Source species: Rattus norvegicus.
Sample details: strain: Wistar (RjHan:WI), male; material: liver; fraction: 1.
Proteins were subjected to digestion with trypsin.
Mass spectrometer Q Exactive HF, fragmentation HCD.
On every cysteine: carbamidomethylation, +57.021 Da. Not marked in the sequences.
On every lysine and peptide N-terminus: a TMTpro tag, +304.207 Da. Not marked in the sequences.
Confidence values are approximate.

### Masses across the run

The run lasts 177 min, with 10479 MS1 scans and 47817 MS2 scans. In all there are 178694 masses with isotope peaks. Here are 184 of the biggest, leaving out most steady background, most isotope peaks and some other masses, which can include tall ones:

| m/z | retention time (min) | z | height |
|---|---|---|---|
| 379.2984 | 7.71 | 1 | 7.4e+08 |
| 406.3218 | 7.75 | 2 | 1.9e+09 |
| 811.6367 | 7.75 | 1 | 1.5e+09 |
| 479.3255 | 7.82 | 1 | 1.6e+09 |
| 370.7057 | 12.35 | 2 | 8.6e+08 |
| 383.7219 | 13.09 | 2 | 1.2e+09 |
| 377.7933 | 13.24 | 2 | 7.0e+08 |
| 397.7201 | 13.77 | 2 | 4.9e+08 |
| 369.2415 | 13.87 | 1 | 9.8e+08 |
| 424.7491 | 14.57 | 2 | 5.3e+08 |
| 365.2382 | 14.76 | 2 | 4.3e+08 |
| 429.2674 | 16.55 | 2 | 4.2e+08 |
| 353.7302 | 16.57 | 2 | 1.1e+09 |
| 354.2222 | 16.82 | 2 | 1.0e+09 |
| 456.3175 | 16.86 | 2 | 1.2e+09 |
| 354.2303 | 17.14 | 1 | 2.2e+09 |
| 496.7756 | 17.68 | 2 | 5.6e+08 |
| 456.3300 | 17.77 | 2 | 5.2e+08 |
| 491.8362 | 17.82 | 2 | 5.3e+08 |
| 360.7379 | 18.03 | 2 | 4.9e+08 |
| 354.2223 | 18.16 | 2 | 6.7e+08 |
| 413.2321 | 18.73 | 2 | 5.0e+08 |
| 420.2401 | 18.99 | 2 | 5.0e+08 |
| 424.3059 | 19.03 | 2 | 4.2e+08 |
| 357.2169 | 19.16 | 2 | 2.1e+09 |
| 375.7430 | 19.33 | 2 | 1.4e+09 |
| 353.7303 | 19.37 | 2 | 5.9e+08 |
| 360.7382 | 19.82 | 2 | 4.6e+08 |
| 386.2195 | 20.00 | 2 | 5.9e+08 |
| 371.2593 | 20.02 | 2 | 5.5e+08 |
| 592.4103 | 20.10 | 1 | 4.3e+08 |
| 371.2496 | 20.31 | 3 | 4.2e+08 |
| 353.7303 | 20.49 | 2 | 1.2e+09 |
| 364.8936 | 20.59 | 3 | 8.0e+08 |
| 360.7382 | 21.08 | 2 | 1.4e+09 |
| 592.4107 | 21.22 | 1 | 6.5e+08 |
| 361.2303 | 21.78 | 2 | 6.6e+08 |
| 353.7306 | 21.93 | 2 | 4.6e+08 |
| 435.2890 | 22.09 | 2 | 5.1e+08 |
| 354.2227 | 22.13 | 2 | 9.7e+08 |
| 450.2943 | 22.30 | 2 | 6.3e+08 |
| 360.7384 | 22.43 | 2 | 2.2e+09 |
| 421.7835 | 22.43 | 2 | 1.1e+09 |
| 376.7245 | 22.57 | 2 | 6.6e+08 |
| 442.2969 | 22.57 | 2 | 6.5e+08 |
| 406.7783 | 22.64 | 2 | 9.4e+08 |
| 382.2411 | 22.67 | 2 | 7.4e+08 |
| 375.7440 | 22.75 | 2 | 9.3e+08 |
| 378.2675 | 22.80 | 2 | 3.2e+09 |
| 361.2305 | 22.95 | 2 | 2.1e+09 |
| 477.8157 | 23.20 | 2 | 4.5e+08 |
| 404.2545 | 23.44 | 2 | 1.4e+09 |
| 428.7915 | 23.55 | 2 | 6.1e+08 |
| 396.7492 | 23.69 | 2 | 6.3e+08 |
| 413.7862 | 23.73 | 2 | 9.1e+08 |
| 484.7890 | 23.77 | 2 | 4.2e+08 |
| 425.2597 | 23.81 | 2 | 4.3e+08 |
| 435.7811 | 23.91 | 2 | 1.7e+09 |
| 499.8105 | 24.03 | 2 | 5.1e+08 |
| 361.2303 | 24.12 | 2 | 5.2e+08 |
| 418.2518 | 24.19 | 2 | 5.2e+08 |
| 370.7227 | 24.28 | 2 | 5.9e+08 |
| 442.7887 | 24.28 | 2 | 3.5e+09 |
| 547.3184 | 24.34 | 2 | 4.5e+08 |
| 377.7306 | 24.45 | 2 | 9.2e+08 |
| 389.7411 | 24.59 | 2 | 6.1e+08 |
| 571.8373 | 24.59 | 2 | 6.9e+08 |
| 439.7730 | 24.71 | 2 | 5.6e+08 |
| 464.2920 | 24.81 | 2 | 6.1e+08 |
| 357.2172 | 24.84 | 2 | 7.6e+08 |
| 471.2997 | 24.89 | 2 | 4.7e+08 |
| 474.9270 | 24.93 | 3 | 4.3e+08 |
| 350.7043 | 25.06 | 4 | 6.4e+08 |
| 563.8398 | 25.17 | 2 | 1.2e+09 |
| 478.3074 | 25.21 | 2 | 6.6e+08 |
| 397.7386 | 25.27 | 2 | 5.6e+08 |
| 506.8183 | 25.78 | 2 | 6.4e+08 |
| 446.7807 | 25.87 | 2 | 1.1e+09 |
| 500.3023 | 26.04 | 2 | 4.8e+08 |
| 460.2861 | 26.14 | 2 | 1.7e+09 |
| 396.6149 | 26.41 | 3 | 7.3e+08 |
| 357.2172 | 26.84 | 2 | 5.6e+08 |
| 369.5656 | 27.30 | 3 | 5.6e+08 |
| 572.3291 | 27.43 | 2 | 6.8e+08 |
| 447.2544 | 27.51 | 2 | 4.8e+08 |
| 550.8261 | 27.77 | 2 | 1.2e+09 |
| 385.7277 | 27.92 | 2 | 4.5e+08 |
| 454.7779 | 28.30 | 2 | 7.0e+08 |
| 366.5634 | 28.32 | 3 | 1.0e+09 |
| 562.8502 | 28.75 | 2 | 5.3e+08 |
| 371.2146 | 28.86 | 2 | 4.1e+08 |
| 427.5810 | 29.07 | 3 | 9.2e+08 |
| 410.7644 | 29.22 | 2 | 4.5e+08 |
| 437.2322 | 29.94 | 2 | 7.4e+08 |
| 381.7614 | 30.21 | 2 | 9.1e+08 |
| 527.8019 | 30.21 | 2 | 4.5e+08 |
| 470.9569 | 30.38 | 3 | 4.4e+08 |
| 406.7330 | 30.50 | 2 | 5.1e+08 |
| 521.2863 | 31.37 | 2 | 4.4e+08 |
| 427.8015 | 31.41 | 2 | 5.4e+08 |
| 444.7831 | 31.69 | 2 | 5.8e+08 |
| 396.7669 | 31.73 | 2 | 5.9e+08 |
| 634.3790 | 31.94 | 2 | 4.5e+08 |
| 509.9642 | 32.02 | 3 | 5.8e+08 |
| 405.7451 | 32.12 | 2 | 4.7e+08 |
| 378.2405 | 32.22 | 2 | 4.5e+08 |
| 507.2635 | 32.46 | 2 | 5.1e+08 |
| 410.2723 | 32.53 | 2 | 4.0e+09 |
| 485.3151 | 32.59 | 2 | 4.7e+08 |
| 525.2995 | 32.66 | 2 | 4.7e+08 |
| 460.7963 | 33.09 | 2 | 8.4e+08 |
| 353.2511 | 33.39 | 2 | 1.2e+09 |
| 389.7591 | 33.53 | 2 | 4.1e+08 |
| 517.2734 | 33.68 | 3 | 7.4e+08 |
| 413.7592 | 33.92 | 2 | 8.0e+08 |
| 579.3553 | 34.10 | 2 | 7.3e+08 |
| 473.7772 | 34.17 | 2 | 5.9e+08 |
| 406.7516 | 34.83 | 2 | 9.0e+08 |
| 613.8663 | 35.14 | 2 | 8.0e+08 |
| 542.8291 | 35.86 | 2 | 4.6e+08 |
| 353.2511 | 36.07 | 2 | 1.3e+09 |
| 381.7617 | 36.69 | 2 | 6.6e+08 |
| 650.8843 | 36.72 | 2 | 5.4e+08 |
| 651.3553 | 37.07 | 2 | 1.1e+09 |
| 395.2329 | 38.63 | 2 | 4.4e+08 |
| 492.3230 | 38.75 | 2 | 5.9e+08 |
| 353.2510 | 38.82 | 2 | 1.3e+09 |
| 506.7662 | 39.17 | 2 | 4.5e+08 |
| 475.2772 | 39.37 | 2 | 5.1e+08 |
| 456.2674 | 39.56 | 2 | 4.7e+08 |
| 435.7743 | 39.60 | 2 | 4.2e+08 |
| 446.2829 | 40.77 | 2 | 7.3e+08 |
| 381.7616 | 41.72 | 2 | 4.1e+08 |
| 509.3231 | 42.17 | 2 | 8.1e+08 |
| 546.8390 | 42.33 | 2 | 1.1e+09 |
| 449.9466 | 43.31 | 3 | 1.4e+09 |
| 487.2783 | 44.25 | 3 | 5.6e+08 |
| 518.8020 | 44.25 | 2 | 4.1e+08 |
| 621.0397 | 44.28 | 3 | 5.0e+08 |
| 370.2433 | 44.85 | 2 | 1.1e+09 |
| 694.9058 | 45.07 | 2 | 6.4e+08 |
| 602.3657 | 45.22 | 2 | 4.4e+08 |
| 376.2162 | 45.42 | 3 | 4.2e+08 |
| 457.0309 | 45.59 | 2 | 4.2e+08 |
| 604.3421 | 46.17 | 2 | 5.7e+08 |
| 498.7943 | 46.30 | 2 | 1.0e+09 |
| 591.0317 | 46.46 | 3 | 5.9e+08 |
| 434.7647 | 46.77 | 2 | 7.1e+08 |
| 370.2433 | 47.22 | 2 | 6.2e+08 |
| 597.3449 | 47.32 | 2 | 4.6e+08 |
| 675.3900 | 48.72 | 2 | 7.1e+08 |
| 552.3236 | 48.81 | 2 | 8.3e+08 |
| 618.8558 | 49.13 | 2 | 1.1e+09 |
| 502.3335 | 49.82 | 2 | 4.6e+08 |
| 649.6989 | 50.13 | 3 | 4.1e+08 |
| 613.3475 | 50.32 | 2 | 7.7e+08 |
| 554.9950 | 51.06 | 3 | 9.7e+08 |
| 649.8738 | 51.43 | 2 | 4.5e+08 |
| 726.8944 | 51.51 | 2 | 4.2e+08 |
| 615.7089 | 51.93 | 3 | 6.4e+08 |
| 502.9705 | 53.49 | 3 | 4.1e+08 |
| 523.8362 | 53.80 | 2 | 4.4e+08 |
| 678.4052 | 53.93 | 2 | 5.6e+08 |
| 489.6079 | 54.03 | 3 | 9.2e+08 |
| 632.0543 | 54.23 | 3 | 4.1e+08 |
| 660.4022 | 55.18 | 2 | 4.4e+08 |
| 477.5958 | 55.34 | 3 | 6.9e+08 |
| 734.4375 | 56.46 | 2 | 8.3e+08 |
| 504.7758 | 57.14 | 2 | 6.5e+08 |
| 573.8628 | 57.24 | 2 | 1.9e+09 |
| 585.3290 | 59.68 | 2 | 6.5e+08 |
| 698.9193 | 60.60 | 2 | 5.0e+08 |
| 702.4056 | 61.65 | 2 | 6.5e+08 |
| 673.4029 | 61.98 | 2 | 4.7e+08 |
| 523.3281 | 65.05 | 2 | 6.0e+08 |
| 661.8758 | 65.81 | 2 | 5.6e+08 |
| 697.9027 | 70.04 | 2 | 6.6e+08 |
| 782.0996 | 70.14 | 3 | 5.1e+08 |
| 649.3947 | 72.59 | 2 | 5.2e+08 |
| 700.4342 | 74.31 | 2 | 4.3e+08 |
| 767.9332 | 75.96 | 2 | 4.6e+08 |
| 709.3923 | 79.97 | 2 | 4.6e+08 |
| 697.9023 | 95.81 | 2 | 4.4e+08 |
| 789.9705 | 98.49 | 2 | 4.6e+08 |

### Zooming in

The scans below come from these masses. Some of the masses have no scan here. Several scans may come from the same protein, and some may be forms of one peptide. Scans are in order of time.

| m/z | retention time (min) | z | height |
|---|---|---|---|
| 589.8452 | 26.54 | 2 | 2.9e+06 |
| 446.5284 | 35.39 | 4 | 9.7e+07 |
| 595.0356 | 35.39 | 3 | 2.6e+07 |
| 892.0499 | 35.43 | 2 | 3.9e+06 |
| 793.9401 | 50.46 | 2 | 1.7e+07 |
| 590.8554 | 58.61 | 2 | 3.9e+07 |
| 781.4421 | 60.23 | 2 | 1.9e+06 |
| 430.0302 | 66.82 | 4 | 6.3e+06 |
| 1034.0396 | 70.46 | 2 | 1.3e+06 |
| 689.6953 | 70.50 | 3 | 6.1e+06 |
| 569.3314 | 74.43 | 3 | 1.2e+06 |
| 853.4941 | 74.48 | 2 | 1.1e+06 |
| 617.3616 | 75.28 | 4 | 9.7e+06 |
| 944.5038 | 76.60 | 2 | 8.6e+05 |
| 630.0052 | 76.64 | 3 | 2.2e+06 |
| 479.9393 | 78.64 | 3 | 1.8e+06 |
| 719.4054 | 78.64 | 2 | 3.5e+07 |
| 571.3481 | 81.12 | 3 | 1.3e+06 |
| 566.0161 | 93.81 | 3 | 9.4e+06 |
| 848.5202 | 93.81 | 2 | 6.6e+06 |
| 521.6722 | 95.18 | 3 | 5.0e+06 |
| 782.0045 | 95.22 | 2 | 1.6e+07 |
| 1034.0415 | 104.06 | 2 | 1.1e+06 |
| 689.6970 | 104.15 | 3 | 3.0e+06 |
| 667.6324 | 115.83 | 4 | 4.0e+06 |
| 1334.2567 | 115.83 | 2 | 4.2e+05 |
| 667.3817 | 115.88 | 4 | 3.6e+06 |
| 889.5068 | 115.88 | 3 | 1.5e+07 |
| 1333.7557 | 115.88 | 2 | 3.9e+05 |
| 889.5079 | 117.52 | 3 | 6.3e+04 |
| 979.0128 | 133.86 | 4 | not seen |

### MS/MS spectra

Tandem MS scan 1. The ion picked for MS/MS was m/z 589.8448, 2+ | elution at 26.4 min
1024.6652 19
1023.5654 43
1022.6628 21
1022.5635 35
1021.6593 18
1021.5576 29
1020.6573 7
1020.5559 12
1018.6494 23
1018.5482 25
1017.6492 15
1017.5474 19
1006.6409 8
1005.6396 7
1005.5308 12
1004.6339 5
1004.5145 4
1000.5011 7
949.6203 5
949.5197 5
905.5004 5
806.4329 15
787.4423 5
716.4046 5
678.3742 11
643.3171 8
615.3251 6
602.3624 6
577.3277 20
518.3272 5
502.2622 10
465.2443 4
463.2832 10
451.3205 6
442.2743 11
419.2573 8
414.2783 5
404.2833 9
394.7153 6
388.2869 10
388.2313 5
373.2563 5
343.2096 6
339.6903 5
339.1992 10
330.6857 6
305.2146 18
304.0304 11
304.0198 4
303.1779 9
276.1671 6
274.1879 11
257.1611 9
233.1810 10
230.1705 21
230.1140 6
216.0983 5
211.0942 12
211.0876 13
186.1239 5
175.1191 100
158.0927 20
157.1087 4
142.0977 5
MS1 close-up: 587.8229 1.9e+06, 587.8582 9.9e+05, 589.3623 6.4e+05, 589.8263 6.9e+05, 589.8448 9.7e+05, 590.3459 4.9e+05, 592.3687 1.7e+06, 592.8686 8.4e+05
Call: SANTQVVR (99%)
Fragment ions: y1 at 175.1191, y2 at 274.1879, y3 at 373.2563, y5 at 602.3624, y6 at 716.4046, y7 at 787.4423, b2 at 463.2832, b3 at 577.3277, b4 at 678.3742, b5 at 806.4329, b6 at 905.5004, y1-H2O at 157.1087, y1-NH3 at 158.0927, y2-NH3 at 257.1611, cleaved tag at 305.2146

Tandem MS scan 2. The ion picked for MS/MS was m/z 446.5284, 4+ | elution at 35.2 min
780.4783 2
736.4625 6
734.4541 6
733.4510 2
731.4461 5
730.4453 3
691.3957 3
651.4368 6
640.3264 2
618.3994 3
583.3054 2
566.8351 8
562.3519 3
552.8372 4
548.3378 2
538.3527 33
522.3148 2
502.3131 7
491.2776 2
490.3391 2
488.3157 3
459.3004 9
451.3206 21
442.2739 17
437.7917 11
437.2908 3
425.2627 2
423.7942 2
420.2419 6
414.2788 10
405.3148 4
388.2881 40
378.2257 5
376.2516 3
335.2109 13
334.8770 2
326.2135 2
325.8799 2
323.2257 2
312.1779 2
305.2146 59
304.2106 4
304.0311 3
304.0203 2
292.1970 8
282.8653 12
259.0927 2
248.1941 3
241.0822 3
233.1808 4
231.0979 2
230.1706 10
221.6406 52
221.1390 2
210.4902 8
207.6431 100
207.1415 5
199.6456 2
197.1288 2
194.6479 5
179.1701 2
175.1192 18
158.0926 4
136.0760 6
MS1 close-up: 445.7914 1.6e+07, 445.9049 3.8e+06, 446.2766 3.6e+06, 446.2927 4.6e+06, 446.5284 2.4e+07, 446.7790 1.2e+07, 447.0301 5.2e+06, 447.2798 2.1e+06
Call: HKEELSK (99%)
Fragment ions: y1 at 451.3206, y2 at 538.3527, y3 at 651.4368, y4 at 780.4783, b1 at 442.2739, b1++ at 221.6406, b2++ at 437.7917, b2+++ at 292.1970, b3++ at 502.3131, b3+++ at 335.2109, b4++ at 566.8351, b4+++ at 378.2257, a1 at 414.2788, int(KEE) at 691.3957, cleaved tag at 305.2146

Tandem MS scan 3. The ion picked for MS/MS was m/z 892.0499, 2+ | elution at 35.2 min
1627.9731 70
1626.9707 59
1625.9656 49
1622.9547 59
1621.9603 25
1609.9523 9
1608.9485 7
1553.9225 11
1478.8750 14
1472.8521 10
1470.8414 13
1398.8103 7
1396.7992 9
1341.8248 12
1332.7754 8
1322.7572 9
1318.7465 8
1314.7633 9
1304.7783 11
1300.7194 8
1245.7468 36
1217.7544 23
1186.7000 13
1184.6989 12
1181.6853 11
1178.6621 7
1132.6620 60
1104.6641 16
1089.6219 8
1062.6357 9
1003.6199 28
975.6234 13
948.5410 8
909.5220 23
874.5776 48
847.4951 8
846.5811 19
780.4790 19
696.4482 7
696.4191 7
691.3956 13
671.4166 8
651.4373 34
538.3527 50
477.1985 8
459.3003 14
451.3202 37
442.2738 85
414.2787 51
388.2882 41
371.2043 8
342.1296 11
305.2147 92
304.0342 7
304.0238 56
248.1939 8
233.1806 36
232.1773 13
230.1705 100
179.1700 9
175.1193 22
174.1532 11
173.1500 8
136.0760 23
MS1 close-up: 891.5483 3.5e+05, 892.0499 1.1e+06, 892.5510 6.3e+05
The same neutral mass as scan 2, at another charge and at about the same time. The peaks in common include that scan's b1, y1, y2, y3 and y4.
Call: HKEELSK (99%)
Fragment ions: y1 at 451.3202, y2 at 538.3527, y3 at 651.4373, y4 at 780.4790, y5 at 909.5220, y6 at 1341.8248, y6++ at 671.4166, b1 at 442.2738, b2 at 874.5776, b3 at 1003.6199, b4 at 1132.6620, b5 at 1245.7468, b6 at 1332.7754, b6-H2O at 1314.7633, a1 at 414.2787, a2 at 846.5811, a3 at 975.6234, a4 at 1104.6641, a5 at 1217.7544, a6 at 1304.7783, int(KEE) at 691.3956, cleaved tag at 305.2147

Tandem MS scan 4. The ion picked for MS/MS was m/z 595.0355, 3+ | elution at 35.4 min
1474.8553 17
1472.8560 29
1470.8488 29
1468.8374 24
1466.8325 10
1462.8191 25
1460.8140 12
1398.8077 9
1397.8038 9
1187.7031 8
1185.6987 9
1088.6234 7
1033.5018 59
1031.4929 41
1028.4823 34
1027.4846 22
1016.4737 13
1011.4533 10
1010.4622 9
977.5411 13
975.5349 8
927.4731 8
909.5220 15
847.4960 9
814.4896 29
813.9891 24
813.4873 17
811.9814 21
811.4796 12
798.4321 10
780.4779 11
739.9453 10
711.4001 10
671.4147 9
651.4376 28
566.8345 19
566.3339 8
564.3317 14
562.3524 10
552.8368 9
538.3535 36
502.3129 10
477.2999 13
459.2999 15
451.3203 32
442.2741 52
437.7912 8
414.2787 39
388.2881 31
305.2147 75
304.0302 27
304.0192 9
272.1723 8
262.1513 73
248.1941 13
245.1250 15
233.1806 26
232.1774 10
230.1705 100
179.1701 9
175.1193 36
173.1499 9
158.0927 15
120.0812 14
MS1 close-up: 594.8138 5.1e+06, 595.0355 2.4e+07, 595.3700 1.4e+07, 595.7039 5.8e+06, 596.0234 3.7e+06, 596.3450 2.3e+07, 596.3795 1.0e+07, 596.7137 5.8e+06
The same neutral mass as scan 2, at another charge and at about the same time. Shared peaks include that scan's b1, b2++, b3++, b4++, y1, y2, y3 and y4.
Call: HKEELSK (99%)
Fragment ions: y1 at 451.3203, y2 at 538.3535, y3 at 651.4376, y4 at 780.4779, y5 at 909.5220, y6++ at 671.4147, b1 at 442.2741, b2++ at 437.7912, b3++ at 502.3129, b4++ at 566.8345, a1 at 414.2787, cleaved tag at 305.2147

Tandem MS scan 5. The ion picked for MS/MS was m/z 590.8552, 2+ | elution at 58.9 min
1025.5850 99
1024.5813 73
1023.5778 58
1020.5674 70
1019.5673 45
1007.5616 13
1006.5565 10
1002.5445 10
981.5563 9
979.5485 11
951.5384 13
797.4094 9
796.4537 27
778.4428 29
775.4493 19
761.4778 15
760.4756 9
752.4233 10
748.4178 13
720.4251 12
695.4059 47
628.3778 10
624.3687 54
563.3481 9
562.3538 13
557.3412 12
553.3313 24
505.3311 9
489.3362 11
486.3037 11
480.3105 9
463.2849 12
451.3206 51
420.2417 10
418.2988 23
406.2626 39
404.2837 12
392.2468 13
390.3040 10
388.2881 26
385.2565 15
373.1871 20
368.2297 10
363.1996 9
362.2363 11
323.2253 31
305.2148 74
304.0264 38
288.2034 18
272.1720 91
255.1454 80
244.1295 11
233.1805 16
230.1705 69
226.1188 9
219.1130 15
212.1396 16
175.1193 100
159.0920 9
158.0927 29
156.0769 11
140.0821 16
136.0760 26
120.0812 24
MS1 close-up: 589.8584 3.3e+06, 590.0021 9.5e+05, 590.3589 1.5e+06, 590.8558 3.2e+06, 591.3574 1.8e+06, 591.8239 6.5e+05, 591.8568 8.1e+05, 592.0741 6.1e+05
Call: TFAATIPR (99%)
Fragment ions: y1 at 175.1193, y2 at 272.1720, y3 at 385.2565, y4 at 486.3037, y5 at 557.3412, y6 at 628.3778, y7 at 775.4493, b1 at 406.2626, b2 at 553.3313, b3 at 624.3687, b4 at 695.4059, b5 at 796.4537, y1-NH3 at 158.0927, y2-NH3 at 255.1454, y3-NH3 at 368.2297, b5-H2O at 778.4428, int(AAT-H2O) at 226.1188, int(AAT) at 244.1295, immonium F at 120.0812, cleaved tag at 305.2148

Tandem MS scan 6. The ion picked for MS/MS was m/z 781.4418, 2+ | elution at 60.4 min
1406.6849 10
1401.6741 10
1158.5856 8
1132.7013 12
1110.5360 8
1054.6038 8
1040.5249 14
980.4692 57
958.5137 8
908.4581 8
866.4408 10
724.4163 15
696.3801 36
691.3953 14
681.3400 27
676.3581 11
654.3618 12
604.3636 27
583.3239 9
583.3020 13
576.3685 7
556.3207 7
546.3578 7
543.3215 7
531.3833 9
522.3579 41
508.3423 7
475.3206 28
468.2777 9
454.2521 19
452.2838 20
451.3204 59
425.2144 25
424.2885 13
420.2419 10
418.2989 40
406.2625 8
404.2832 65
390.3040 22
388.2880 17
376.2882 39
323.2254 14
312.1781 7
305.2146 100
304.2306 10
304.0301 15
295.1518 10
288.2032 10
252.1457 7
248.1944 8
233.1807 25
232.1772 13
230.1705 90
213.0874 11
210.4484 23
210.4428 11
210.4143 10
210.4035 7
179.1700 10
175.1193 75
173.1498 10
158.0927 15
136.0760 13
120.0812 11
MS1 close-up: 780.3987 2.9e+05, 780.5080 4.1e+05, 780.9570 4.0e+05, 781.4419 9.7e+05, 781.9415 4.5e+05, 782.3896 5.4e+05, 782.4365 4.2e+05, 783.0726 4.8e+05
Call: VAESFSDAK (99%)
Fragment ions: y1 at 451.3204, y2 at 522.3579, y4 at 724.4163, y6 at 958.5137, b1 at 404.2832, b2 at 475.3206, b3 at 604.3636, b4 at 691.3953, b7 at 1040.5249, a1 at 376.2882, a3 at 576.3685, immonium F at 120.0812, cleaved tag at 305.2146

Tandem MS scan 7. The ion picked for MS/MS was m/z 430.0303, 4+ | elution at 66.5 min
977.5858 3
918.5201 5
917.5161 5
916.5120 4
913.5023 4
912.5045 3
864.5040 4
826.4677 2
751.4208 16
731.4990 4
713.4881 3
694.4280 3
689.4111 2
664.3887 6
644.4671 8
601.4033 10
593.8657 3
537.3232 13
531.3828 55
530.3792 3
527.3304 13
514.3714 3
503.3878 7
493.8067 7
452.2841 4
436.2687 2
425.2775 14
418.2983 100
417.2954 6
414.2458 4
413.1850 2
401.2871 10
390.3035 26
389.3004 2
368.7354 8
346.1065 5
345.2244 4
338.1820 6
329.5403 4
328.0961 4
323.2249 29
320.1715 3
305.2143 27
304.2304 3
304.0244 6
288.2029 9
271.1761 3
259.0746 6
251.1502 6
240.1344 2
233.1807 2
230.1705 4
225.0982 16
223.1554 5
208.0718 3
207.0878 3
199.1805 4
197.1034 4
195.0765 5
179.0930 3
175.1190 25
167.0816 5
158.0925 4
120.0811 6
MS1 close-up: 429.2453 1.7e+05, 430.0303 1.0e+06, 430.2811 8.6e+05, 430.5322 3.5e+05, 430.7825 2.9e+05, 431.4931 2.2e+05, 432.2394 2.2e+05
Call: no confident match

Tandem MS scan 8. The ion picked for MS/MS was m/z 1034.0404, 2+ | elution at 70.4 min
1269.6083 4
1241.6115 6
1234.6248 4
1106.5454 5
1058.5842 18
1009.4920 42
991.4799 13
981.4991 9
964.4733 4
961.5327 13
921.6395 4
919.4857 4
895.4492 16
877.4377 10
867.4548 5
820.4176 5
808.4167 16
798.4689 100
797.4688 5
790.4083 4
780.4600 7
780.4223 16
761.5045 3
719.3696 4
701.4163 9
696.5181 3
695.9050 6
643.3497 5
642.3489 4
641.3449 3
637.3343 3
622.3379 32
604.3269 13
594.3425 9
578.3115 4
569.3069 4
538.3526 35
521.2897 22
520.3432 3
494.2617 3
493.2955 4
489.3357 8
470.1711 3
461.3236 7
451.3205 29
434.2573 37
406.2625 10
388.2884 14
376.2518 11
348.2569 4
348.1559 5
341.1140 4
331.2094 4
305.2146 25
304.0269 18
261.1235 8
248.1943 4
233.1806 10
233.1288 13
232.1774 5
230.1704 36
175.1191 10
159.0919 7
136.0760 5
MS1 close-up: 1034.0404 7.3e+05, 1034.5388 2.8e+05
Call: ESTWSNPYPYSK (99%)
Fragment ions: y1 at 451.3205, y2 at 538.3526, y3 at 701.4163, y4 at 798.4689, y5 at 961.5327, y6 at 1058.5842, b1 at 434.2573, b2 at 521.2897, b3 at 622.3379, b4 at 808.4167, b5 at 895.4492, b6 at 1009.4920, b7 at 1106.5454, b8 at 1269.6083, y2-H2O at 520.3432, y4-H2O at 780.4600, b3-H2O at 604.3269, b4-H2O at 790.4083, b5-H2O at 877.4377, b6-H2O at 991.4799, a1 at 406.2625, a2 at 493.2955, a3 at 594.3425, a4 at 780.4223, a5 at 867.4548, a6 at 981.4991, a8 at 1241.6115, int(PY-CO) at 233.1288, int(PY) at 261.1235, int(PYS) at 348.1559, immonium Y at 136.0760, immonium W at 159.0919, cleaved tag at 305.2146

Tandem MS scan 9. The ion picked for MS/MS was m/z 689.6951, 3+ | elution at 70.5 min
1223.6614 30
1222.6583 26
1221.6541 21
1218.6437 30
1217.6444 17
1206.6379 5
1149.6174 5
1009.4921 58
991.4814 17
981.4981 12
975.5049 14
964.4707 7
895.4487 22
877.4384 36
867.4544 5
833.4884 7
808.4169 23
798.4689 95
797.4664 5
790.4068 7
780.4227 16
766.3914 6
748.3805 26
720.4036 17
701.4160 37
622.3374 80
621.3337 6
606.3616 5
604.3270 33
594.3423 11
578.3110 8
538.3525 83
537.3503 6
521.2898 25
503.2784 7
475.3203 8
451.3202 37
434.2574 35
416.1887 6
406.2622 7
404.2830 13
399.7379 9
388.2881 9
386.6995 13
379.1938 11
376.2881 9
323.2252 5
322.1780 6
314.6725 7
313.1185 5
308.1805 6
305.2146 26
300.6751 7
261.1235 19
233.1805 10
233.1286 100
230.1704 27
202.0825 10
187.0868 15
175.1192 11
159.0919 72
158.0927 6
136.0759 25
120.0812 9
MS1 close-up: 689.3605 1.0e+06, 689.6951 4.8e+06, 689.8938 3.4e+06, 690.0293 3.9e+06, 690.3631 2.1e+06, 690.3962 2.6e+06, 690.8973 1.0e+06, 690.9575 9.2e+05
Same neutral mass as scan 8, at another charge and at about the same time. The peaks in common include scan 8's b3, b4, b5, b6, y1, y2, y3 and y4.
Call: ESTWSNPYPYSK (99%)
Fragment ions: y1 at 451.3202, y2 at 538.3525, y3 at 701.4160, y4 at 798.4689, y4++ at 399.7379, b1 at 434.2574, b2 at 521.2898, b3 at 622.3374, b4 at 808.4169, b5 at 895.4487, b6 at 1009.4921, y8-H2O++ at 621.3337, b2-H2O at 503.2784, b3-H2O at 604.3270, b4-H2O at 790.4068, b5-H2O at 877.4384, b6-H2O at 991.4814, a1 at 406.2622, a3 at 594.3423, a4 at 780.4227, a5 at 867.4544, a6 at 981.4981, int(SN) at 202.0825, int(PY-CO) at 233.1286, int(PY) at 261.1235, immonium Y at 136.0759, immonium W at 159.0919, cleaved tag at 305.2146
Looks chimeric with: VAMNILNSGR (2+), giving y1 at 175.1192, b2 at 475.3203, b3 at 606.3616, b4 at 720.4036, b5 at 833.4884, y9 at 975.5049

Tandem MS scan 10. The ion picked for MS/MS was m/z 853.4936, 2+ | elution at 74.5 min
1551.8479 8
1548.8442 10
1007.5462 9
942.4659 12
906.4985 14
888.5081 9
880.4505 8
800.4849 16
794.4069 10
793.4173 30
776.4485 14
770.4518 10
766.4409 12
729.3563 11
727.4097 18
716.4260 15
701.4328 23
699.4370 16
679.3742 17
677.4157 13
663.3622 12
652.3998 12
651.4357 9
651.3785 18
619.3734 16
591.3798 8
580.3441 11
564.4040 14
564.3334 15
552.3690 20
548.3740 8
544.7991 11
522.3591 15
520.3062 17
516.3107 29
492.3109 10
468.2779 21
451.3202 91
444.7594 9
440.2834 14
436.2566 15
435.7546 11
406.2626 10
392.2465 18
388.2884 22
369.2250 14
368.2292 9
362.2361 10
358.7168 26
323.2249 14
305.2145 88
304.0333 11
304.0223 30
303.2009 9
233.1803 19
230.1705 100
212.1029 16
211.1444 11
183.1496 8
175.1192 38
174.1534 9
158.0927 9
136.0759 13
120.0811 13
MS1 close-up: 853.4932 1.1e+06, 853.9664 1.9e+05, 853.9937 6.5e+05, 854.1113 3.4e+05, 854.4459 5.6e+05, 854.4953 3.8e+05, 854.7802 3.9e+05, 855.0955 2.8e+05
Call: YTCVNLSIK (90%)
Fragment ions: y1 at 451.3202, y2 at 564.4040, y3 at 651.4357, b1 at 468.2779, b3 at 729.3563, b5 at 942.4659, a1 at 440.2834, immonium Y at 136.0759, cleaved tag at 305.2145
Looks chimeric with: PNYNLTFTK (2+), giving b2 at 516.3107, y2 at 552.3690, b3 at 679.3742, y3 at 699.4370, b4 at 793.4173, y4 at 800.4849, b5 at 906.4985, b6 at 1007.5462

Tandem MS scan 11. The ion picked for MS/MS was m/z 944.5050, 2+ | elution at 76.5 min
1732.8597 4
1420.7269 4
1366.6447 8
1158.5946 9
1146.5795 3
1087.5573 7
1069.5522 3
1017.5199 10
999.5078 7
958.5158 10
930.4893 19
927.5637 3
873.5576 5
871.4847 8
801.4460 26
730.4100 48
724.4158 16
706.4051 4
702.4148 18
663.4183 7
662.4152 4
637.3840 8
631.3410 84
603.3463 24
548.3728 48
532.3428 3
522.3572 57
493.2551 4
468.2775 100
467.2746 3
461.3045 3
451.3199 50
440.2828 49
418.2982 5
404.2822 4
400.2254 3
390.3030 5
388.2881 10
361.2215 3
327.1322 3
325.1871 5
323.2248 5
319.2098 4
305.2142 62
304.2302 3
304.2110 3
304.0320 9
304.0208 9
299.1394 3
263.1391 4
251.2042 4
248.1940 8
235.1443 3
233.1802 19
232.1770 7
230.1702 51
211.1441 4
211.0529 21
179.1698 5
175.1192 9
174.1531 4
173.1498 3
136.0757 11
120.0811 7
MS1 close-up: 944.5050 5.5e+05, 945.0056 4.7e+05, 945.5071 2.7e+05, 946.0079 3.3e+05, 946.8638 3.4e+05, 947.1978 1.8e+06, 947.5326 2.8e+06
Relative to scan 6, this peptide measures about 326.13 Da heavier. Shared peaks include scan 6's y1, y2, y4 and y6. Moved by the same mass: that scan's b1 to 730.4100 (b3 here), b2 to 801.4460 (b4 here), b3 to 930.4893 (b5 here), b4 to 1017.5199 (b6 here), b7 to 1366.6447 (b9 here).
Call: YYVAESFSDAK (99%)
Fragment ions: y1 at 451.3199, y2 at 522.3572, y3 at 637.3840, y4 at 724.4158, y5 at 871.4847, y6 at 958.5158, y7 at 1087.5573, y8 at 1158.5946, y10 at 1420.7269, b1 at 468.2775, b2 at 631.3410, b3 at 730.4100, b4 at 801.4460, b5 at 930.4893, b6 at 1017.5199, b9 at 1366.6447, y4-H2O at 706.4051, y7-H2O at 1069.5522, b6-H2O at 999.5078, b7-H2O at 1146.5795, a1 at 440.2828, a2 at 603.3463, a3 at 702.4148, int(YV-CO) at 235.1443, int(YV) at 263.1391, immonium F at 120.0811, immonium Y at 136.0757, cleaved tag at 305.2142

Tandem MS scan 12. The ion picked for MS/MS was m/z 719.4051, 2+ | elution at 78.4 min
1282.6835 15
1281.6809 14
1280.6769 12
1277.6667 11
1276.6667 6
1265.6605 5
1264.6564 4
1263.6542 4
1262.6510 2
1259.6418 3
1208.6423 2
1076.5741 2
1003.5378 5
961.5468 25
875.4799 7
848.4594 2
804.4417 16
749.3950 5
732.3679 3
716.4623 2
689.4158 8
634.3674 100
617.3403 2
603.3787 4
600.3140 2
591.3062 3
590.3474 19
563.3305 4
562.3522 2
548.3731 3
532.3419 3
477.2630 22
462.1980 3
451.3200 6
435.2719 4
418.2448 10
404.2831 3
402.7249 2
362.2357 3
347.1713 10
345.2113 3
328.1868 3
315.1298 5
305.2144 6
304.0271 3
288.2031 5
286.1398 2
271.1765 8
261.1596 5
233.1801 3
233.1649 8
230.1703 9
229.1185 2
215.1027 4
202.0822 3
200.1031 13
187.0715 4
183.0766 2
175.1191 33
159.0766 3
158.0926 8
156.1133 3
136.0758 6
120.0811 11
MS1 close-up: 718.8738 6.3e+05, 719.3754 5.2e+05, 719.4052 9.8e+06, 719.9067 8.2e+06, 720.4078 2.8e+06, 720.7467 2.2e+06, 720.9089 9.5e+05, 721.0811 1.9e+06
Call: GDIVDAQFLR (99%)
Fragment ions: y1 at 175.1191, y2 at 288.2031, y3 at 435.2719, y4 at 563.3305, y5 at 634.3674, y6 at 749.3950, y7 at 848.4594, y8 at 961.5468, y9 at 1076.5741, b1 at 362.2357, b2 at 477.2630, b3 at 590.3474, b4 at 689.4158, b5 at 804.4417, b6 at 875.4799, b7 at 1003.5378, y1-NH3 at 158.0926, y2-NH3 at 271.1765, y3-NH3 at 418.2448, y5-NH3 at 617.3403, y6-NH3 at 732.3679, a3 at 562.3522, int(DA-CO) at 159.0766, int(DA) at 187.0715, int(AQ) at 200.1031, int(VD) at 215.1027, int(DI) at 229.1185, int(FL-CO) at 233.1649, int(FL) at 261.1596, int(VDA) at 286.1398, int(DAQ) at 315.1298, int(DIV) at 328.1868, int(AQF) at 347.1713, int(DAQF) at 462.1980, immonium F at 120.0811, cleaved tag at 305.2144

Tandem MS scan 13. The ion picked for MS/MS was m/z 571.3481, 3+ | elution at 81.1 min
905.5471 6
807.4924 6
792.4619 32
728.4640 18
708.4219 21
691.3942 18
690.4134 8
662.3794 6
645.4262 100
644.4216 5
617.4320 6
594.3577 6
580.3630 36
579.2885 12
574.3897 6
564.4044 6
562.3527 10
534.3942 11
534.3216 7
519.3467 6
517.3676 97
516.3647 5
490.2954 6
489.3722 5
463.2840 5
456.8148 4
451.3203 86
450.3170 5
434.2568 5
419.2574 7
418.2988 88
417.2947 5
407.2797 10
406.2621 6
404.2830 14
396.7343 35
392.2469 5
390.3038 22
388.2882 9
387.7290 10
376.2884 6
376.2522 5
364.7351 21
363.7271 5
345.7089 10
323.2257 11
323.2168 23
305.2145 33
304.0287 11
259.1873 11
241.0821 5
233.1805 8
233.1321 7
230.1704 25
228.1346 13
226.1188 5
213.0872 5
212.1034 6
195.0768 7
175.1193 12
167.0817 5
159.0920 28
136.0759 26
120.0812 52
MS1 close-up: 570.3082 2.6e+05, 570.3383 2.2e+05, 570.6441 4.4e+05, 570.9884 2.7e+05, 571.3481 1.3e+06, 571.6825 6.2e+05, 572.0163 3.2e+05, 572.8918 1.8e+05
Call: IVQM[Oxidation]LVQEK (99%)
Fragment ions: y1 at 451.3203, y2 at 580.3630, y3 at 708.4219, y4 at 807.4924, b1 at 418.2988, b2 at 517.3676, b3 at 645.4262, b4 at 792.4619, b5 at 905.5471, y2-H2O at 562.3527, y3-H2O at 690.4134, y3-NH3 at 691.3942, y3-H2O++ at 345.7089, b4-CH4SO at 728.4640, a1 at 390.3038, a2 at 489.3722, a3 at 617.4320, int(VQ) at 228.1346, cleaved tag at 305.2145

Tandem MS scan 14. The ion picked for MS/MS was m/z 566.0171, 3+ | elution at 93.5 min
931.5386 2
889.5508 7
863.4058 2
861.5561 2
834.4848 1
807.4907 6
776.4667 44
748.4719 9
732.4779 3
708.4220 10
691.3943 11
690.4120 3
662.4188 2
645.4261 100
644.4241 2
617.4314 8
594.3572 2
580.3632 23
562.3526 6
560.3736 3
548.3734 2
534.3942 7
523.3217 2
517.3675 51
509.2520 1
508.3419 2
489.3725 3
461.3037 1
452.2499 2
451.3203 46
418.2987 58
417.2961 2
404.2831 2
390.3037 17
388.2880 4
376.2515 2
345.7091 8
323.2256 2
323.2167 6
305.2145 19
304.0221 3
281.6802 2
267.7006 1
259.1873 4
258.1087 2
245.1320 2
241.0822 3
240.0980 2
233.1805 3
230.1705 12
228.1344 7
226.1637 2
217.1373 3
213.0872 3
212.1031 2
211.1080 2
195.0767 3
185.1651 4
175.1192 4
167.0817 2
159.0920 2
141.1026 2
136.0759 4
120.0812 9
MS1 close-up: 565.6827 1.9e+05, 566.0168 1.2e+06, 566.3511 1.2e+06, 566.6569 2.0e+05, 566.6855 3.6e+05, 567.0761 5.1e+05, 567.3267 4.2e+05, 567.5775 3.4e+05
Compared with scan 13, the neutral mass is about 15.99 Da lighter. Shared peaks include that scan's b1, b2, b3, y1, y2, y3 and y4. Moved by the same mass: scan 13's b4 to 776.4667, b5 to 889.5508.
Call: IVQMLVQEK (99%)
Fragment ions: y1 at 451.3203, y1++ at 226.1637, y2 at 580.3632, y3 at 708.4220, y4 at 807.4907, b1 at 418.2987, b2 at 517.3675, b3 at 645.4261, b4 at 776.4667, b5 at 889.5508, y2-H2O at 562.3526, y2-H2O++ at 281.6802, y3-H2O at 690.4120, y3-NH3 at 691.3943, y3-H2O++ at 345.7091, a1 at 390.3037, a2 at 489.3725, a3 at 617.4314, a4 at 748.4719, a5 at 861.5561, int(ML-CO) at 217.1373, int(VQ) at 228.1344, int(QE-H2O) at 240.0980, int(ML) at 245.1320, int(QE) at 258.1087, cleaved tag at 305.2145

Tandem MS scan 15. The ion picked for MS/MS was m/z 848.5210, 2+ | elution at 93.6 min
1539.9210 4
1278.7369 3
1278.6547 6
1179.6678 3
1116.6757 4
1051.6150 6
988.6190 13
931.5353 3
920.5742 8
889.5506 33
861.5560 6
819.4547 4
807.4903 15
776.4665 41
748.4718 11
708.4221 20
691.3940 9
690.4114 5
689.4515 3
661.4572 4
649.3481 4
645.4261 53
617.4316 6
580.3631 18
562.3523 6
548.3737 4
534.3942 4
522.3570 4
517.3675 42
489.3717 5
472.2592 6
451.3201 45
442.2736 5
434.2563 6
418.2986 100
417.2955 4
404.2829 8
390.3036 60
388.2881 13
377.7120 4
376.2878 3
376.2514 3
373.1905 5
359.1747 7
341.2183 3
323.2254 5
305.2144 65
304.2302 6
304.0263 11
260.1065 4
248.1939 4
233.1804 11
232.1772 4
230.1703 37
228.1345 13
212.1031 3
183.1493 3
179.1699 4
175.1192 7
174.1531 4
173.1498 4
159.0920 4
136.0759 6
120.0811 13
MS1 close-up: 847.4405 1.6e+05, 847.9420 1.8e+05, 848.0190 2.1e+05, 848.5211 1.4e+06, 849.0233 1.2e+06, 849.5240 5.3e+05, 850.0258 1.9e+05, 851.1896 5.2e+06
Same neutral mass as scan 14, in a different charge state and at about the same time. The peaks in common include scan 14's b2, b3, b4, b5, y1, y2, y3 and y4.
Call: IVQMLVQEK (99%)
Fragment ions: y1 at 451.3201, y2 at 580.3631, y3 at 708.4221, y4 at 807.4903, y5 at 920.5742, y6 at 1051.6150, y7 at 1179.6678, y8 at 1278.7369, b1 at 418.2986, b2 at 517.3675, b3 at 645.4261, b4 at 776.4665, b5 at 889.5506, b6 at 988.6190, b7 at 1116.6757, y2-H2O at 562.3523, y3-H2O at 690.4114, y3-NH3 at 691.3940, a1 at 390.3036, a2 at 489.3717, a3 at 617.4316, a4 at 748.4718, a5 at 861.5560, int(VQ) at 228.1345, int(QM) at 260.1065, int(LVQ) at 341.2183, int(VQM) at 359.1747, int(QML) at 373.1905, int(VQML) at 472.2592, cleaved tag at 305.2144

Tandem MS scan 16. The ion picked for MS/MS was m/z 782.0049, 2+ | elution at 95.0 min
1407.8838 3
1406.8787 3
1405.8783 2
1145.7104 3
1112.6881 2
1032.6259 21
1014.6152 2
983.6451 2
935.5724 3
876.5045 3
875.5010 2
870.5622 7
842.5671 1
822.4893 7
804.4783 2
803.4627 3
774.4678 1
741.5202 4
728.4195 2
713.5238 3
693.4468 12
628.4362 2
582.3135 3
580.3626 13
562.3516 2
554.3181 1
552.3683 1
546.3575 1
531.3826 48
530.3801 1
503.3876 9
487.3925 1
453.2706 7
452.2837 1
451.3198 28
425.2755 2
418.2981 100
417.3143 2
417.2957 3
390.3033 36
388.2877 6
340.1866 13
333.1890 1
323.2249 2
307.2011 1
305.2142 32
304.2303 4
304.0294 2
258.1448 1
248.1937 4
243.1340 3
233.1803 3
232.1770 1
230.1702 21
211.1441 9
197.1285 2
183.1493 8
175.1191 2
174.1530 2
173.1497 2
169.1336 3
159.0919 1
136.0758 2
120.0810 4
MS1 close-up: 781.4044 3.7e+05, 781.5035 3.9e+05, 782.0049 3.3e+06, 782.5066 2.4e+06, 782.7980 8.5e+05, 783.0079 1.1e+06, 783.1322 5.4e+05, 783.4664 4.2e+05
Call: LLPLELEK (99%)
Fragment ions: y1 at 451.3198, y2 at 580.3626, y3 at 693.4468, y4 at 822.4893, y5 at 935.5724, y6 at 1032.6259, y7 at 1145.7104, b1 at 418.2981, b2 at 531.3826, b3 at 628.4362, b4 at 741.5202, b5 at 870.5622, b6 at 983.6451, b7 at 1112.6881, y2-H2O at 562.3516, y4-H2O at 804.4783, y6-H2O at 1014.6152, a1 at 390.3033, a2 at 503.3876, a4 at 713.5238, a5 at 842.5671, int(LP-CO) at 183.1493, int(LP) at 211.1441, int(LE) at 243.1340, int(PLE) at 340.1866, int(LPLE) at 453.2706, int(PLELE) at 582.3135, cleaved tag at 305.2142

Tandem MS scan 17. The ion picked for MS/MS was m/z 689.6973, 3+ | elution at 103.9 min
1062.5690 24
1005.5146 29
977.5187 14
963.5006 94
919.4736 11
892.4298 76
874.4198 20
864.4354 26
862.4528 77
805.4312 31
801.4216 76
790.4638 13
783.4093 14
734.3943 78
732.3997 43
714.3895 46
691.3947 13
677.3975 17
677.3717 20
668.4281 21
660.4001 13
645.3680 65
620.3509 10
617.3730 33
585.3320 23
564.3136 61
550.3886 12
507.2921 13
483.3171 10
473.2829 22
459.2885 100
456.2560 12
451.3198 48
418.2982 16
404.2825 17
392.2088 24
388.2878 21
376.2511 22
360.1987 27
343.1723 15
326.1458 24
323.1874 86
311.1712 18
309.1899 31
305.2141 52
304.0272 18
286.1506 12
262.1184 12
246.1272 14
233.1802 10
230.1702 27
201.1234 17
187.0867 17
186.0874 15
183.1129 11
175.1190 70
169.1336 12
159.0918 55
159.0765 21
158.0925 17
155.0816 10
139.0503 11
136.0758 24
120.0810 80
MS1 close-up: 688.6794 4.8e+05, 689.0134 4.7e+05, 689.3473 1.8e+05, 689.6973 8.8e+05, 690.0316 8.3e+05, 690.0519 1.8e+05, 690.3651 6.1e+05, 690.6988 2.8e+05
Call: PGWSCLVTGAGGFLGQR (99%)
Fragment ions: y1 at 175.1190, y3 at 360.1987, y4 at 473.2829, y5 at 620.3509, y6 at 677.3717, y7 at 734.3943, y8 at 805.4312, y9 at 862.4528, y10 at 963.5006, y11 at 1062.5690, b2 at 459.2885, b3 at 645.3680, b4 at 732.3997, b5 at 892.4298, b6 at 1005.5146, y1-NH3 at 158.0925, y2-NH3 at 286.1506, y3-NH3 at 343.1723, y4-NH3 at 456.2560, b4-H2O at 714.3895, b5-H2O at 874.4198, a3 at 617.3730, a5 at 864.4354, a6 at 977.5187, int(TG) at 159.0765, int(VT-H2O) at 183.1129, int(GQ) at 186.0874, int(VT) at 201.1234, int(GGF) at 262.1184, immonium F at 120.0810, immonium W at 159.0918, cleaved tag at 305.2141

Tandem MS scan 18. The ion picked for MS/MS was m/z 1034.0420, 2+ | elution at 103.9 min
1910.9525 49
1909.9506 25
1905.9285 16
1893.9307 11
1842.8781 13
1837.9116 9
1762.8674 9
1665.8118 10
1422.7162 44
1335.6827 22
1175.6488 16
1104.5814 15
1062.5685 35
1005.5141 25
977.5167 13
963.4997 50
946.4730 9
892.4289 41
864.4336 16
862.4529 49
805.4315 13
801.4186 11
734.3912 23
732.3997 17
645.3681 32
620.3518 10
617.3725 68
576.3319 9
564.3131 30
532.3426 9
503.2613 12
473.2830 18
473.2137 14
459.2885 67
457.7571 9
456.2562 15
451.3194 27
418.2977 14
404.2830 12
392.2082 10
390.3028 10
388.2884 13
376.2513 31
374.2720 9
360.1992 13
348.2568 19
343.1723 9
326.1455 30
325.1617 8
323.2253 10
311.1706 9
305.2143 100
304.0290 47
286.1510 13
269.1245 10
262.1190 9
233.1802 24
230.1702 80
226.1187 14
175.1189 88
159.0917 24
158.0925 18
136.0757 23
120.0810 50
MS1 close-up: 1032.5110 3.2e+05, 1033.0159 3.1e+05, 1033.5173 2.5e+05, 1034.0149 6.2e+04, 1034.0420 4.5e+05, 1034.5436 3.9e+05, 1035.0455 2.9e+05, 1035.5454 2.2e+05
The same neutral mass as scan 17, in a different charge state and at about the same time. The peaks in common include that scan's y3, y4, y5, y7, y8, y9, y10 and y11.
Call: PGWSCLVTGAGGFLGQR (99%)
Fragment ions: y1 at 175.1189, y3 at 360.1992, y4 at 473.2830, y5 at 620.3518, y7 at 734.3912, y8 at 805.4315, y9 at 862.4529, y10 at 963.4997, y11 at 1062.5685, y12 at 1175.6488, y13 at 1335.6827, y14 at 1422.7162, y16 at 1665.8118, b2 at 459.2885, b3 at 645.3681, b4 at 732.3997, b5 at 892.4289, b6 at 1005.5141, b7 at 1104.5814, y1-NH3 at 158.0925, y2-NH3 at 286.1510, y3-NH3 at 343.1723, y4-NH3 at 456.2562, y10-NH3 at 946.4730, a1 at 374.2720, a3 at 617.3725, a5 at 864.4336, a6 at 977.5167, int(GGF) at 262.1190, immonium F at 120.0810, immonium W at 159.0917, cleaved tag at 305.2143

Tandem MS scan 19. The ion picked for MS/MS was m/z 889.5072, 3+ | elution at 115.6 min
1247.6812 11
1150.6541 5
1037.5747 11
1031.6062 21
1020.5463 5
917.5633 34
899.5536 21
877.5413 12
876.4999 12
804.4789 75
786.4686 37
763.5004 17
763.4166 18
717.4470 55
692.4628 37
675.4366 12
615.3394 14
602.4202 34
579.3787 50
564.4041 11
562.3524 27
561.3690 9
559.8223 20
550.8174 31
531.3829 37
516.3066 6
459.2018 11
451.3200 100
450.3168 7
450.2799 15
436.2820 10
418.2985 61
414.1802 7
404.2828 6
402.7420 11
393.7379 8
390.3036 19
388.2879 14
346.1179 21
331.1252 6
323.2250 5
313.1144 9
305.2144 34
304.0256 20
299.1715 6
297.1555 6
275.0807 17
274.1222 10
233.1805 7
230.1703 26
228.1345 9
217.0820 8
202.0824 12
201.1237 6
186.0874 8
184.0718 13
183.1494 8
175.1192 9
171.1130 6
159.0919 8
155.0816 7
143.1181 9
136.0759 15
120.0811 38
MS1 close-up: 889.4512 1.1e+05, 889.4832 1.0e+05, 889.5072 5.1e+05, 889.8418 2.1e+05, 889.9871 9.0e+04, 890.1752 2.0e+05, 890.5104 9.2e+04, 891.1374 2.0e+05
Call: ILADSINSEVGILCNALQK (99%)
Fragment ions: y1 at 451.3200, y2 at 579.3787, y3 at 692.4628, y4 at 763.5004, y5 at 877.5413, y6 at 1037.5747, y7 at 1150.6541, b1 at 418.2985, b2 at 531.3829, b3 at 602.4202, b4 at 717.4470, b5 at 804.4789, b6 at 917.5633, b7 at 1031.6062, b9 at 1247.6812, y2-H2O at 561.3690, y2-NH3 at 562.3524, y3-NH3 at 675.4366, y6-NH3 at 1020.5463, b5-H2O at 786.4686, b6-H2O at 899.5536, a1 at 390.3036, int(GI-CO) at 143.1181, int(GI) at 171.1130, int(NS-H2O) at 184.0718, int(NA) at 186.0874, int(SI) at 201.1237, int(NS) at 202.0824, int(SE) at 217.0820, int(IN) at 228.1345, int(LC) at 274.1222, int(CN) at 275.0807, int(NAL) at 299.1715, int(NSE-H2O) at 313.1144, int(NSE) at 331.1252, int(CNA) at 346.1179, int(LCNA) at 459.2018, cleaved tag at 305.2144

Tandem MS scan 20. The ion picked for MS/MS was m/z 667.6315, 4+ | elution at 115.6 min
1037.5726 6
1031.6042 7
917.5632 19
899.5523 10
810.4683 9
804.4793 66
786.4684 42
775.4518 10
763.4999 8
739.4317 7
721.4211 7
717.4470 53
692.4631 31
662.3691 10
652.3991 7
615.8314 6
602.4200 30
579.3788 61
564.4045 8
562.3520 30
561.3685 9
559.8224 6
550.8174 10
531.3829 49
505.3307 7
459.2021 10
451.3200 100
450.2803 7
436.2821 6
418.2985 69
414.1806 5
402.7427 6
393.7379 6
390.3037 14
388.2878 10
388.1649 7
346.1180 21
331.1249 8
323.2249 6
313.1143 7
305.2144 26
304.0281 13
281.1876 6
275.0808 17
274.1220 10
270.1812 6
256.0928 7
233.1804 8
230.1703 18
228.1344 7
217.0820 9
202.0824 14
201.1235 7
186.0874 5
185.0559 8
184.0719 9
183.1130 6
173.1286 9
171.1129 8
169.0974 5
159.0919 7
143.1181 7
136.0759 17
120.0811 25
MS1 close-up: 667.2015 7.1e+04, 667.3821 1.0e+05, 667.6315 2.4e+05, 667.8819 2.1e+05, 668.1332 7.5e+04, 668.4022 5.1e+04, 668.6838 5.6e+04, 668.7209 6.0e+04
Call: ILADSINSEVGILCNALQK via the M+1 peak (99%)
Fragment ions: y1 at 451.3200, y2 at 579.3788, y3 at 692.4631, y4 at 763.4999, y6 at 1037.5726, b1 at 418.2985, b2 at 531.3829, b3 at 602.4200, b4 at 717.4470, b5 at 804.4793, b6 at 917.5632, b7 at 1031.6042, y2-H2O at 561.3685, y2-NH3 at 562.3520, b5-H2O at 786.4684, b6-H2O at 899.5523, a1 at 390.3037, int(GI-CO) at 143.1181, int(GI) at 171.1129, int(SI-CO) at 173.1286, int(SI-H2O) at 183.1130, int(NS-H2O) at 184.0719, int(NA) at 186.0874, int(SI) at 201.1235, int(NS) at 202.0824, int(SE) at 217.0820, int(IN) at 228.1344, int(VGI) at 270.1812, int(LC) at 274.1220, int(CN) at 275.0808, int(NSE-H2O) at 313.1143, int(NSE) at 331.1249, int(CNA) at 346.1180, int(LCN) at 388.1649, int(LCNA) at 459.2021, cleaved tag at 305.2144

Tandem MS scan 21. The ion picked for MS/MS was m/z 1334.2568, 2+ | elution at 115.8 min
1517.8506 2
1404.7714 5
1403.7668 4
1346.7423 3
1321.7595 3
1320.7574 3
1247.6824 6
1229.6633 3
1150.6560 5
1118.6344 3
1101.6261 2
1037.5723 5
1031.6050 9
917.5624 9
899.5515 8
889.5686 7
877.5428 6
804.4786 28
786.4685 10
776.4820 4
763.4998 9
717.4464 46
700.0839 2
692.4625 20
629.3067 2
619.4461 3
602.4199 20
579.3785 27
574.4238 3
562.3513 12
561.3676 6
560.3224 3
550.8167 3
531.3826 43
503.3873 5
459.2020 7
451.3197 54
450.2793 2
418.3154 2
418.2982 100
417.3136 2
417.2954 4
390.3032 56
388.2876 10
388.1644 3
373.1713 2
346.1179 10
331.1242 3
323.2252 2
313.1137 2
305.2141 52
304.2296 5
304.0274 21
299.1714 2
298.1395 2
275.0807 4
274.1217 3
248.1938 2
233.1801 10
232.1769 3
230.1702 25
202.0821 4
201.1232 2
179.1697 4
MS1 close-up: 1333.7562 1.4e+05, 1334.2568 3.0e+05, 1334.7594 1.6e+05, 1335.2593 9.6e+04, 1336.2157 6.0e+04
Call: ILADSINSEVGILCNALQK via the M+1 peak (99%)
Fragment ions: y1 at 451.3197, y2 at 579.3785, y3 at 692.4625, y4 at 763.4998, y5 at 877.5428, y6 at 1037.5723, y7 at 1150.6560, y9 at 1320.7574, b1 at 418.2982, b2 at 531.3826, b3 at 602.4199, b4 at 717.4464, b5 at 804.4786, b6 at 917.5624, b7 at 1031.6050, b8 at 1118.6344, b9 at 1247.6824, b10 at 1346.7423, b11 at 1403.7668, y2-H2O at 561.3676, y2-NH3 at 562.3513, b5-H2O at 786.4685, b6-H2O at 899.5515, b9-H2O at 1229.6633, a1 at 390.3032, a2 at 503.3873, a3 at 574.4238, a5 at 776.4820, a6 at 889.5686, int(SI) at 201.1232, int(NS) at 202.0821, int(LC) at 274.1217, int(CN) at 275.0807, int(NAL) at 299.1714, int(NSE-H2O) at 313.1137, int(NSE) at 331.1242, int(CNA) at 346.1179, int(SEVG) at 373.1713, int(LCN) at 388.1644, int(LCNA) at 459.2020, cleaved tag at 305.2141, y9 isotope at 1321.7595, b11 isotope at 1404.7714

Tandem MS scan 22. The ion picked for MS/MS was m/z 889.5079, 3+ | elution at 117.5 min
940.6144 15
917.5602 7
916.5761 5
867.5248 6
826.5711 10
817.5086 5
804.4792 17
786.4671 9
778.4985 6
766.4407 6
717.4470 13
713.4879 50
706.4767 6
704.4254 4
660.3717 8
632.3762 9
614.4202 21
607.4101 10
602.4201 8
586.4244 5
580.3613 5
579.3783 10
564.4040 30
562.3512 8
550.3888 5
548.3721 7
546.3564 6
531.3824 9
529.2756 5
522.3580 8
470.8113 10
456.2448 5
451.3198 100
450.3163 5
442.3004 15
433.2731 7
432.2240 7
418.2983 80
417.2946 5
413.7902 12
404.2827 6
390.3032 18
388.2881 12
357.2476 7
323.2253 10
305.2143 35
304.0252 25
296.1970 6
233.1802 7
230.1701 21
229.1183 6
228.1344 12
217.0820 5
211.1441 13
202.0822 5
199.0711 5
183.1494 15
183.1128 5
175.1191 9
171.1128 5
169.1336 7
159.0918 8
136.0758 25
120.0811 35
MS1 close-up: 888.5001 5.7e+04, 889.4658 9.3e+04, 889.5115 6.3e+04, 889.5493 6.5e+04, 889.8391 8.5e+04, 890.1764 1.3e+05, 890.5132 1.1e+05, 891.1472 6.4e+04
Same precursor as scan 19, but 2 min later. The peaks in common include that scan's b1, b2, b3, b4, b5, b6, y1 and y2.
Call: ILADSINSEVGILCNALQK (99%)
Fragment ions: y1 at 451.3198, y2 at 579.3783, y8++ at 632.3762, b1 at 418.2983, b2 at 531.3824, b3 at 602.4201, b4 at 717.4470, b5 at 804.4792, b6 at 917.5602, y2-NH3 at 562.3512, b5-H2O at 786.4671, a1 at 390.3032, cleaved tag at 305.2143

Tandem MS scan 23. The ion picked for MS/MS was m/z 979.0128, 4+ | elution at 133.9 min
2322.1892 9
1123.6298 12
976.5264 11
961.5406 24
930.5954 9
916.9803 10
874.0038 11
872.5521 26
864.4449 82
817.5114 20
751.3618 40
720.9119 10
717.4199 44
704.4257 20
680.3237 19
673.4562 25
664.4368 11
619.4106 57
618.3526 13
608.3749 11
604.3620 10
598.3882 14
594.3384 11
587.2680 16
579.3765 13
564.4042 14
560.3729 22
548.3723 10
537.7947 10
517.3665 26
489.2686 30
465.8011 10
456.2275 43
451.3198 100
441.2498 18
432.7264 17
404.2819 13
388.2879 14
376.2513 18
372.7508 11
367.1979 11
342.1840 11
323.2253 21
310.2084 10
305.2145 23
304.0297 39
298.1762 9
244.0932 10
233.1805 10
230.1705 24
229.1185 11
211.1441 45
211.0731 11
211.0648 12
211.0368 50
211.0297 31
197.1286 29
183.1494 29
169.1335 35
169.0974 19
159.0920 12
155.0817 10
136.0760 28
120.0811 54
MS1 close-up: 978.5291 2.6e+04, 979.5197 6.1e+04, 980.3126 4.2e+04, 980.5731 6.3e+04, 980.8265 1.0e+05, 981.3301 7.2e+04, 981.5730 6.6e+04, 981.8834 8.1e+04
Call: GTQLLLDACVEASVPAFIYSSSTGVAGPN[Deamidated]SYK via the M+1 peak (55%) / AQNVPFPVSTLVEFVIAATDCTGQEVTDPAK (15%) / GTQLLLDACVEASVPAFIYSSSTGVAGPNSYK via the M+2 peak (5%)
Fragment ions (first sequence): y1 at 451.3198, b4 at 704.4257, b5 at 817.5114, b6 at 930.5954, immonium F at 120.0811, immonium Y at 136.0760, cleaved tag at 305.2145

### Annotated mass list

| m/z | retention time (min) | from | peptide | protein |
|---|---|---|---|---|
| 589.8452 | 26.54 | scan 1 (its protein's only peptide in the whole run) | SANTQVVR | Arhgap1 (rests on one peptide) |
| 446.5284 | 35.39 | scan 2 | HKEELSK | Hsd3b5 |
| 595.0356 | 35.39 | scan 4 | HKEELSK | Hsd3b5 |
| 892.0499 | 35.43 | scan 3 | HKEELSK | Hsd3b5 |
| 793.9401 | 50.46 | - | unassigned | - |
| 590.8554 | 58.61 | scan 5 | TFAATIPR | Pah |
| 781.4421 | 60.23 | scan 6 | VAESFSDAK | Pah |
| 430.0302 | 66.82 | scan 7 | unassigned | - |
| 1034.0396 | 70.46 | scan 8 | ESTWSNPYPYSK | Hsd3b5 (or a close relative) |
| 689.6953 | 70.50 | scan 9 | ESTWSNPYPYSK | Hsd3b5 (or a close relative) |
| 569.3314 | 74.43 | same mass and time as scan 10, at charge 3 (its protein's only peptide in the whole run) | YTCVNLSIK | Gsdmd (rests on one peptide) |
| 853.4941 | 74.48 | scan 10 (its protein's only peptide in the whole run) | YTCVNLSIK | Gsdmd (rests on one peptide) |
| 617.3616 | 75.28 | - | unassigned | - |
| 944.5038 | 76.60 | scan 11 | YYVAESFSDAK | Pah |
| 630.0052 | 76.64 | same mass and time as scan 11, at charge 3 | YYVAESFSDAK | Pah |
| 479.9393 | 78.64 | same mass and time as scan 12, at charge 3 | GDIVDAQFLR | Hsd3b5 |
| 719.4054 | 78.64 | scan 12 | GDIVDAQFLR | Hsd3b5 |
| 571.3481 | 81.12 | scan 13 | IVQM[Oxidation]LVQEK | Hsd3b5 |
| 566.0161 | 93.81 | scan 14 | IVQMLVQEK | Hsd3b5 |
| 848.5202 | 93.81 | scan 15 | IVQMLVQEK | Hsd3b5 |
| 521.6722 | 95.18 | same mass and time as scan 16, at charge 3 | LLPLELEK | Pah |
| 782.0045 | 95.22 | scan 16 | LLPLELEK | Pah |
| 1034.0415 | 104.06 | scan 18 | PGWSCLVTGAGGFLGQR | Hsd3b5 (or a close relative) |
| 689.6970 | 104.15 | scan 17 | PGWSCLVTGAGGFLGQR | Hsd3b5 (or a close relative) |
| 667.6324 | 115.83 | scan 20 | ILADSINSEVGILCNALQK via the M+1 peak | Pah |
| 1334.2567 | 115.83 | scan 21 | ILADSINSEVGILCNALQK via the M+1 peak | Pah |
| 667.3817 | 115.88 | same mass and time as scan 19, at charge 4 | ILADSINSEVGILCNALQK | Pah |
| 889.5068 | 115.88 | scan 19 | ILADSINSEVGILCNALQK | Pah |
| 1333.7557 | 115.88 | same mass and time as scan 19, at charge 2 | ILADSINSEVGILCNALQK | Pah |
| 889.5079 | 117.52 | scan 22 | ILADSINSEVGILCNALQK | Pah |
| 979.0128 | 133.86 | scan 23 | GTQLLLDACVEASVPAFIYSSSTGVAGPN[Deamidated]SYK via the M+1 peak (uncertain) | Hsd3b5, if the peptide is right |

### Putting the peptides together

- Scans 2, 3, 4, 8, 9, 12, 13, 14, 15, 17 and 18: 5 peptides of NADPH-dependent 3-keto-steroid reductase Hsd3b5 (Hsd3b5, P27364). These scans cover residues 2-27, 43-49, 61-70 and 148-159 of its 373 residues. 2 of the peptides could also come from a close relative. Scan 23 may belong here too.
- Scans 5, 6, 11, 16, 19, 20, 21 and 22: 5 peptides of Phenylalanine-4-hydroxylase (Pah, P04176). These scans cover residues 364-371, 386-396, 401-408 and 432-450 of its 453 residues.